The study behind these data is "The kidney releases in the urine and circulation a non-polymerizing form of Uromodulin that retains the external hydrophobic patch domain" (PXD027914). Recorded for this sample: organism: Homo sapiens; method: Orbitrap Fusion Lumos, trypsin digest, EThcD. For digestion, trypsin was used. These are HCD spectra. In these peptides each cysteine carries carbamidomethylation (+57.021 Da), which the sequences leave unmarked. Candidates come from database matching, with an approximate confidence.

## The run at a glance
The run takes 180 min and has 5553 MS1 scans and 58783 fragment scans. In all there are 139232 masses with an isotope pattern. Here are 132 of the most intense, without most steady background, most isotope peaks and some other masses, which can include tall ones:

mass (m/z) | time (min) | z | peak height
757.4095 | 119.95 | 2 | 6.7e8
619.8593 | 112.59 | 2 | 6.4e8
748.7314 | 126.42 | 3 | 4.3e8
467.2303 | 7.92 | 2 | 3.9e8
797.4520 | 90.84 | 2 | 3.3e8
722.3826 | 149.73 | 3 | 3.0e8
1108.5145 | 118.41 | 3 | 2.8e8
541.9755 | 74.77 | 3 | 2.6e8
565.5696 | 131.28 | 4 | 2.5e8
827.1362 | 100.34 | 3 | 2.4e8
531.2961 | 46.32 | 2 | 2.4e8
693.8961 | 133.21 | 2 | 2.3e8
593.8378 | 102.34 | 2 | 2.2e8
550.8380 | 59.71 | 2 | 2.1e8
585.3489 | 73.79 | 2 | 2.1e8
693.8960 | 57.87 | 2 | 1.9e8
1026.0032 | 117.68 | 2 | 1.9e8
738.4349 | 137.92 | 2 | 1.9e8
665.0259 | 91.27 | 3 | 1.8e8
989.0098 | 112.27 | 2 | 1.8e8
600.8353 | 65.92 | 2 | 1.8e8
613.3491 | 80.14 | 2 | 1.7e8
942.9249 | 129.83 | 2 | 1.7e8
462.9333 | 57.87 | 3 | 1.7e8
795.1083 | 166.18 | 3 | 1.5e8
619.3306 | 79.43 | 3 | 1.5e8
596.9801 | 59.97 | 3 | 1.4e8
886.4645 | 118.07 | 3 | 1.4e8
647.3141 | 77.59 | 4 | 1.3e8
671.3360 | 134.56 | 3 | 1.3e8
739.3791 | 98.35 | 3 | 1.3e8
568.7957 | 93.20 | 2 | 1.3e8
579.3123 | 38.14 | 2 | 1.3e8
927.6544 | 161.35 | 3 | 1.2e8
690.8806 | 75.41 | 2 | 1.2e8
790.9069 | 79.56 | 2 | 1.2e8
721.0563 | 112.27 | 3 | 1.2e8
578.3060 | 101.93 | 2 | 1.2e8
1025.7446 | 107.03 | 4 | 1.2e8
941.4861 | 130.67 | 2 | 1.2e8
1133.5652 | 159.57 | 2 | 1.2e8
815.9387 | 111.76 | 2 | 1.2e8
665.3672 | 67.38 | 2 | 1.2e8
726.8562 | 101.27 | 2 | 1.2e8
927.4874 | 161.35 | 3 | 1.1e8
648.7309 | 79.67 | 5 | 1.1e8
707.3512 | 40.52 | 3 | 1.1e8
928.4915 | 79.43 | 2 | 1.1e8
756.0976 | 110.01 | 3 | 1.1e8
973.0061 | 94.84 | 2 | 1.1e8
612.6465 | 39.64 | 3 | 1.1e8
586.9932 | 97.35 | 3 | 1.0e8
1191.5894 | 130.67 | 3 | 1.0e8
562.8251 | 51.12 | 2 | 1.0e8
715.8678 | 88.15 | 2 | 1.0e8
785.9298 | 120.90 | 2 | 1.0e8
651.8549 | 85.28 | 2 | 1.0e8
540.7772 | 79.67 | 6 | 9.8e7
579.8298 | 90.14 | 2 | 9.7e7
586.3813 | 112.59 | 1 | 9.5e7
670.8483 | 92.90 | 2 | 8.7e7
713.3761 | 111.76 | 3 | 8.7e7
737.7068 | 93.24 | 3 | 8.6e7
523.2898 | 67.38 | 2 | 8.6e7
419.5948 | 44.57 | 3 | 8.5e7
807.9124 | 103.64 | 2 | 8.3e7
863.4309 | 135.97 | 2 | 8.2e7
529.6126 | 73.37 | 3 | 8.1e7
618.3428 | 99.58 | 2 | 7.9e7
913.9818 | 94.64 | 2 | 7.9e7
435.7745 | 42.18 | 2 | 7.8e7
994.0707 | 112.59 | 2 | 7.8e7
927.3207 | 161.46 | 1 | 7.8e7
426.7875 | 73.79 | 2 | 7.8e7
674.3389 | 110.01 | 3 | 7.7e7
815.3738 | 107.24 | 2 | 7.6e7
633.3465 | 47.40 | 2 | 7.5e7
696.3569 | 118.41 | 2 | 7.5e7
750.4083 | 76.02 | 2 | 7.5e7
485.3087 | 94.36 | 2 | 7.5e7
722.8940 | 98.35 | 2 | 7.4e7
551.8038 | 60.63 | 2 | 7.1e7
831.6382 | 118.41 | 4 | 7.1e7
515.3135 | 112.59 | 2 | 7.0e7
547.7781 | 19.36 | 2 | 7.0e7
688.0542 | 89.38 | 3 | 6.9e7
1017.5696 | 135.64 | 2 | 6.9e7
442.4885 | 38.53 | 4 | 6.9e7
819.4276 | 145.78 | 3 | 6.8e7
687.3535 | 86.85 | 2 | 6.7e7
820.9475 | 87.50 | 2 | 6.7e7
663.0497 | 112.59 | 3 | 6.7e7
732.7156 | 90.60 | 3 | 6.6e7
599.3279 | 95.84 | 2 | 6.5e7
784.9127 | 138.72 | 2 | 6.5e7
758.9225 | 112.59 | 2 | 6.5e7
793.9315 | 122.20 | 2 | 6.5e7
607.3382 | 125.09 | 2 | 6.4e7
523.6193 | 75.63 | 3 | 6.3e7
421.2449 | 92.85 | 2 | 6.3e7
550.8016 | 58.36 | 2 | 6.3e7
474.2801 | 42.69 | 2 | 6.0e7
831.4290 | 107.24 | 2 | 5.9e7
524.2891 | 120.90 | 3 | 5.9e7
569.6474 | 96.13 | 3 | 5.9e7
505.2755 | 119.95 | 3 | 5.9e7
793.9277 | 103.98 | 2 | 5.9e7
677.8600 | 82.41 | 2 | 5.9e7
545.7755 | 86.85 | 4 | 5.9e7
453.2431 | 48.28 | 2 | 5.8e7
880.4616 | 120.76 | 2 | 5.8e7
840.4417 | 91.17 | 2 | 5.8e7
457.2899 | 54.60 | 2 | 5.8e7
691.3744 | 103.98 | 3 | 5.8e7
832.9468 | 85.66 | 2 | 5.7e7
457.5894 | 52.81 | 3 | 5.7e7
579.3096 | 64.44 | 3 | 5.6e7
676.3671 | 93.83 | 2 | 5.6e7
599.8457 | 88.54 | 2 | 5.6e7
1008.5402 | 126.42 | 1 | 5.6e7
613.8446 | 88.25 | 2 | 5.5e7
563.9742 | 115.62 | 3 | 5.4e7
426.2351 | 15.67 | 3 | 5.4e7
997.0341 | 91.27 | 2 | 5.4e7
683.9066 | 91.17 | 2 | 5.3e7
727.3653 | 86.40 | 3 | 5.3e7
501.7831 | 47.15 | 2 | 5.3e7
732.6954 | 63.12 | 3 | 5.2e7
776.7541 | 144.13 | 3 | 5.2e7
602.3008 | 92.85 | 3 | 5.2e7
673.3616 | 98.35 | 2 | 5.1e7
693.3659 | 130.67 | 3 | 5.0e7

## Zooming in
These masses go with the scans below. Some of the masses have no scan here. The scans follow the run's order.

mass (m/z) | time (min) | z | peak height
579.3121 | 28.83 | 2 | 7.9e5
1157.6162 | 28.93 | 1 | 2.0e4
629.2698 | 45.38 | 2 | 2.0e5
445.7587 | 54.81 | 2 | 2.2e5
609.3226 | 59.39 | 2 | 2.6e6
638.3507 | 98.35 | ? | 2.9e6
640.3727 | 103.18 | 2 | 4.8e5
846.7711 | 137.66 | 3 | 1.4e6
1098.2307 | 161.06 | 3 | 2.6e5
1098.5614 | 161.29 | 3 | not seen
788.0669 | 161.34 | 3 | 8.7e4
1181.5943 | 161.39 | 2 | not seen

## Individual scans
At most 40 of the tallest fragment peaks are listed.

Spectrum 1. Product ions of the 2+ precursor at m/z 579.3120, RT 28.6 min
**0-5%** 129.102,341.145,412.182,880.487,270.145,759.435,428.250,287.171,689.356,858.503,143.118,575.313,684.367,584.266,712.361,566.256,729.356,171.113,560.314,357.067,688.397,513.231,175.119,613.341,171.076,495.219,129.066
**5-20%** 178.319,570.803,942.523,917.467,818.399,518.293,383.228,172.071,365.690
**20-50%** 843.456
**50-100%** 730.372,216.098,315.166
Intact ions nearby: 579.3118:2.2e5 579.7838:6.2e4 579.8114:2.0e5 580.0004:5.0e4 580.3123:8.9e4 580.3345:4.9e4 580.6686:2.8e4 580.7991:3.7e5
Assignment: TNVIPDQATAK (0.90)
Annotated peaks: 730.372: y7, 216.098: b2, 315.166: b3, 843.456: y8, 570.803: precursor-NH3++, 942.523: y9, 518.293: y5, 365.690: y7++, 129.102: y1-H2O, 341.145: int. PDQ, 412.182: int. PDQA, 428.250: b4, 287.171: a3, 584.266: int. PDQATA, 712.361: y7-H2O, 513.231: int. PDQAT
Probably co-isolated: GSVKPNTPVVAIGADGKK/3 at m/z 580.00, with 575.313: y6, 684.367: b7, 688.397: y7, 759.435: y8, 858.503: y9, 880.487: b9

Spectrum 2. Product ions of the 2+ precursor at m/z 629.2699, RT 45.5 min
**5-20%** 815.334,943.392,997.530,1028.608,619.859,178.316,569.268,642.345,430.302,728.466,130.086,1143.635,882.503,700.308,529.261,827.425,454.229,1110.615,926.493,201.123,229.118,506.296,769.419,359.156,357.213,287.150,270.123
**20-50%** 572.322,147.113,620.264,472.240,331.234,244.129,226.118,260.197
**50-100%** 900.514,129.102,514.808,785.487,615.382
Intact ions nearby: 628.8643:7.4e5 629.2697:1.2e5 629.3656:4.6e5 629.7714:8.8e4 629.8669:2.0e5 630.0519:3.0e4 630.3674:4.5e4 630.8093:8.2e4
Assignment: QWQDMSYGSR (0.90)
Annotated peaks: 620.264: precursor-H2O++, 815.334: y7, 943.392: y8, 569.268: y5, 700.308: y6, 287.150: a2
Probably co-isolated: LDKDGLGQVALK/2 at m/z 628.86, with 147.113: y1, 229.118: b2, 260.197: y2, 331.234: y3, 357.213: b3, 430.302: y4, 472.240: b4, 529.261: b5, 615.382: y6, 642.345: b6, 728.466: y7, 785.487: y8, 827.425: b8, 900.514: y9, 926.493: b9, 997.530: b10, 1028.608: y10, 1110.615: b11, 1143.635: y11

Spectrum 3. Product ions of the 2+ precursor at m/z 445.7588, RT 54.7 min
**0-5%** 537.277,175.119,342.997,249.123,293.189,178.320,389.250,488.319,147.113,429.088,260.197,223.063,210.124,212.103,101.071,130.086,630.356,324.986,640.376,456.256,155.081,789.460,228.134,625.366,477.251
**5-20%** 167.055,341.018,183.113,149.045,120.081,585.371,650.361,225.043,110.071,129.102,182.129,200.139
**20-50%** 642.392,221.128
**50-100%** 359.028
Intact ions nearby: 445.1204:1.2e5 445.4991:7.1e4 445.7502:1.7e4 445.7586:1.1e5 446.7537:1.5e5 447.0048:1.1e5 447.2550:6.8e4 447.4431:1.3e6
Assignment: TFGPVTLR (0.99)
Annotated peaks: 642.392: y6, 221.128: a2, 120.081: imm(F), 585.371: y5, 175.119: y1, 249.123: b2, 293.189: y5++, 389.250: y3, 488.319: y4, 789.460: y7, 625.366: y6-NH3

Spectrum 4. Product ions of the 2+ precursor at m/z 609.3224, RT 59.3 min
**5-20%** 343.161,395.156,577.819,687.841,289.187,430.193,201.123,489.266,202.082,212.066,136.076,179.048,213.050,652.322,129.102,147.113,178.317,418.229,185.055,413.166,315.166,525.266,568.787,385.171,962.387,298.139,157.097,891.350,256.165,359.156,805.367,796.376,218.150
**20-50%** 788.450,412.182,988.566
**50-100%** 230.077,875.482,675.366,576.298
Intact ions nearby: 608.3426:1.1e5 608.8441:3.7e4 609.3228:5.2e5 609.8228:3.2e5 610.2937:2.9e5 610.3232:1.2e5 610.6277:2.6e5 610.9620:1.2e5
Assignment: DNLSLVSAEAAK (0.99)
Annotated peaks: 230.077: b2, 875.482: y9, 675.366: y7, 576.298: y6, 788.450: y8, 412.182: b4-H2O, 988.566: y10, 343.161: b3, 289.187: y3, 430.193: b4, 201.123: y2-NH3, 489.266: y5, 202.082: a2, 212.066: b2-H2O, 213.050: b2-NH3, 129.102: y1-H2O, 147.113: y1, 418.229: y4, 413.166: b4-NH3, 315.166: a3, 525.266: b5-H2O, 359.156: int. SAEA, 218.150: y2

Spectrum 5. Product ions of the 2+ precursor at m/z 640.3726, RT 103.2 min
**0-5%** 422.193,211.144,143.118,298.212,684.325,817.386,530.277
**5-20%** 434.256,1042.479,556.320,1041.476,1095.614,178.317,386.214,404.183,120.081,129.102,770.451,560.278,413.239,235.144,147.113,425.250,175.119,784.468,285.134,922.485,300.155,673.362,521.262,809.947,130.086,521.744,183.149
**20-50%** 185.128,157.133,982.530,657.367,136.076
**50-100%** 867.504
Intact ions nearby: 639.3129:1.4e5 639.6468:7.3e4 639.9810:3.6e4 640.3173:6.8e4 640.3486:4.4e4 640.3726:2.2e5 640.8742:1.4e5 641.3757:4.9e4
Assignment: ALIDPLTGLPNR (0.90); alternatively ALLDPLTGLPNR (0.10)
Annotated peaks, assuming the first: 867.504: y8, 185.128: b2, 157.133: a2, 982.530: y9, 657.367: y6, 434.256: y8++, 556.320: y5, 1095.614: y10, 386.214: y3, 770.451: y7, 413.239: b4, 425.250: y8-H2O++, 175.119: y1, 183.149: int. PL-CO, 211.144: int. PL, 298.212: b3
Probably co-isolated: HFHVYLQPDRDSDEGAIGVHGITDEFLK/5 at m/z 639.92, with 147.113: y1, 285.134: b2, 422.193: b3, 521.262: b4, 684.325: b5, 922.485: y8

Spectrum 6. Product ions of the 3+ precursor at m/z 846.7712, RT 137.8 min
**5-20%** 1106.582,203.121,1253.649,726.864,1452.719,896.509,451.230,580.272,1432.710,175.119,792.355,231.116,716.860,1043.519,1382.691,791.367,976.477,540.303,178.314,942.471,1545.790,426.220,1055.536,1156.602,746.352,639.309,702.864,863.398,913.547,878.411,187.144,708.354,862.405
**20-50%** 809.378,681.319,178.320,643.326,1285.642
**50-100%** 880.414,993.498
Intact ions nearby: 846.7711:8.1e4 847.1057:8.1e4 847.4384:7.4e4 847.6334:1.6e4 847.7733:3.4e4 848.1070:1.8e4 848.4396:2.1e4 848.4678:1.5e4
Assignment: DSQSLVLAIGTPGDDATPFLIHNR as its M+1 isotope (0.60); alternatively anything else (0.40)
Annotated peaks: 726.864: y13++, 1452.719: y13, 896.509: y7, 175.119: y1, 426.220: y3

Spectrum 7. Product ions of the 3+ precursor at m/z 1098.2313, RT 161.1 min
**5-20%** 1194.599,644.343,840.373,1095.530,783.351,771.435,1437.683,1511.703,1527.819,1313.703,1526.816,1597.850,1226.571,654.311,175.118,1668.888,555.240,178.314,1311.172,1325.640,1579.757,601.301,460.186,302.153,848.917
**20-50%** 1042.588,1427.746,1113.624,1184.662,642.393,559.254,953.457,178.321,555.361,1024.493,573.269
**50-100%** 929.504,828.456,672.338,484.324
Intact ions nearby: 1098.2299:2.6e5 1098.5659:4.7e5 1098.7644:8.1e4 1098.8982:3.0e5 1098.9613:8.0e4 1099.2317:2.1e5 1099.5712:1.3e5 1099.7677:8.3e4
Assignment: VAAGEMIPGDGEVVEGIAAVNEAAITGESAPVIR (0.99)
Annotated peaks: 929.504: y9, 828.456: y8, 672.338: b7, 484.324: y4, 1042.588: y10, 1427.746: y14, 1113.624: y11, 1184.662: y12, 642.393: y6, 559.254: b6, 555.361: y5, 644.343: a7, 771.435: y7, 1511.703: b16, 1527.819: y15 isotope, 1313.703: y13, 1526.816: y15, 1597.850: y16, 1226.571: b13, 175.118: y1, 1668.888: y17, 555.240: int. PGDGEV, 1311.172: y27++, 1325.640: b14

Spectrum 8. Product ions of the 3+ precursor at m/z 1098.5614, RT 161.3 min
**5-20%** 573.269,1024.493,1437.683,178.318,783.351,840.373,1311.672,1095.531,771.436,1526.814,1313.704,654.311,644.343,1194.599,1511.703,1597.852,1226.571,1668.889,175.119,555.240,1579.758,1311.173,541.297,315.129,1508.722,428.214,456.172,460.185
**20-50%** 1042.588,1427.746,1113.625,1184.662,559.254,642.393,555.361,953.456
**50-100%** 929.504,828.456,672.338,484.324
Assignment: VAAGEMIPGDGEVVEGIAAVNEAAITGESAPVIR as its M+1 isotope (0.99)
Annotated peaks: 929.504: y9, 828.456: y8, 672.338: b7, 484.324: y4, 1042.588: y10, 1427.746: y14, 1113.625: y11, 1184.662: y12, 559.254: b6, 642.393: y6, 555.361: y5, 1311.672: y27++ isotope, 771.436: y7, 1526.814: y15, 1313.704: y13, 644.343: a7, 1511.703: b16, 1597.852: y16, 1226.571: b13, 1668.889: y17, 175.119: y1, 555.240: int. PGDGEV, 1311.173: y27++, 315.129: int. NEA, 428.214: b5, 456.172: int. PGDGE

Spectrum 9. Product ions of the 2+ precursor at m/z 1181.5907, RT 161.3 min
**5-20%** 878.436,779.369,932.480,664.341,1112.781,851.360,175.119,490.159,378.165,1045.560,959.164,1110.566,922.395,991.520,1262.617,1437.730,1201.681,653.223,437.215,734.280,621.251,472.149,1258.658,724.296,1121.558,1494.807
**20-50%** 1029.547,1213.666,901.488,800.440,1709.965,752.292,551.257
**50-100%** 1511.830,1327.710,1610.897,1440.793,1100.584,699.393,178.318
Assignment: AMGDDYVVALNLAQTTPQWLR (0.90)
Annotated peaks: 1511.830: y13, 1327.710: y11, 1610.897: y14, 1440.793: y12, 1100.584: y9, 699.393: y5, 1029.547: y8, 1213.666: y10, 901.488: y7, 800.440: y6, 1709.965: y15, 752.292: b7, 851.360: b8, 175.119: y1, 490.159: b5, 378.165: int. DYV, 922.395: b9, 1262.617: b12, 653.223: b6, 734.280: b7-H2O, 472.149: b5-H2O, 724.296: a7, 1494.807: y13-NH3

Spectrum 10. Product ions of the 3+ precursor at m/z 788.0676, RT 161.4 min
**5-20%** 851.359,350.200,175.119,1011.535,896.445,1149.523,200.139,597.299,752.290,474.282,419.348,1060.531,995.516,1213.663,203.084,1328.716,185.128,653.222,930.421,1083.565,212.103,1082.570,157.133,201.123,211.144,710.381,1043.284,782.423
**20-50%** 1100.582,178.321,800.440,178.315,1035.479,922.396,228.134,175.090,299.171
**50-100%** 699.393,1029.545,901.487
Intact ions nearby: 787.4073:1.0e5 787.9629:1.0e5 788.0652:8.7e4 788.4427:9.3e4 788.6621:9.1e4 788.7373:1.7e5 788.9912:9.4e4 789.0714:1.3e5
The same neutral mass as scan 9, in a different charge state and at about the same time. Recurring here: scan 9's b9, y1, y5, y6, y7, y8, y9 and y10.
Assignment: AMGDDYVVALNLAQTTPQWLR (0.99)
Annotated peaks: 699.393: y5, 1029.545: y8, 901.487: y7, 1100.582: y9, 800.440: y6, 1035.479: b10, 922.396: b9, 228.134: int. LN, 175.090: a2, 299.171: int. ALN, 851.359: b8, 350.200: y5++, 175.119: y1, 1011.535: y8-H2O, 1149.523: b11, 200.139: int. LN-CO, 752.290: b7, 474.282: y3, 1213.663: y10, 203.084: b2, 185.128: int. AL, 653.222: b6, 1083.565: y9-NH3, 1082.570: y9-H2O, 157.133: int. AL-CO, 782.423: y6-H2O

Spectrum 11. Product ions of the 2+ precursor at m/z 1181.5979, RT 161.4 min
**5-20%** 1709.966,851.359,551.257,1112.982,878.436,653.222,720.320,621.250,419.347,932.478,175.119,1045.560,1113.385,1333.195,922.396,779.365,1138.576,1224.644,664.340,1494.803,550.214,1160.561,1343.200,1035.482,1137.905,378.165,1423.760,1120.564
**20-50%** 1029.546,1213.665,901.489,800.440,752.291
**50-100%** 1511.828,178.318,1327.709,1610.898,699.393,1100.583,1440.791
Same neutral mass as scan 10, at another charge and at about the same time. Shared peaks include that scan's b10, y1, y5, y6, y7, y8, y9 and y10.
Assignment: AMGDDYVVALNLAQTTPQWLR (0.99)
Annotated peaks: 1511.828: y13, 1327.709: y11, 1610.898: y14, 699.393: y5, 1100.583: y9, 1440.791: y12, 1029.546: y8, 1213.665: y10, 901.489: y7, 800.440: y6, 752.291: b7, 1709.966: y15, 851.359: b8, 653.222: b6, 175.119: y1, 922.396: b9, 1494.803: y13-NH3, 1035.482: b10, 378.165: int. DYV, 1423.760: y12-NH3

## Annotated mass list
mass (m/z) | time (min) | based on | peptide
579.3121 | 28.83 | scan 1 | TNVIPDQATAK
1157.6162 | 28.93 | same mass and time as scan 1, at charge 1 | TNVIPDQATAK
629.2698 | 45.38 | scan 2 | QWQDMSYGSR
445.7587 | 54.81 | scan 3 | TFGPVTLR
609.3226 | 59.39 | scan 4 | DNLSLVSAEAAK
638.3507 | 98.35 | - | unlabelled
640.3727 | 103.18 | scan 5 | ALIDPLTGLPNR
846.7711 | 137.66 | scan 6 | DSQSLVLAIGTPGDDATPFLIHNR as its M+1 isotope (uncertain)
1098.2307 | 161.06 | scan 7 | VAAGEMIPGDGEVVEGIAAVNEAAITGESAPVIR
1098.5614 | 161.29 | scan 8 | VAAGEMIPGDGEVVEGIAAVNEAAITGESAPVIR as its M+1 isotope
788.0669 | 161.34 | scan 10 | AMGDDYVVALNLAQTTPQWLR
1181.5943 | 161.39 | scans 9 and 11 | AMGDDYVVALNLAQTTPQWLR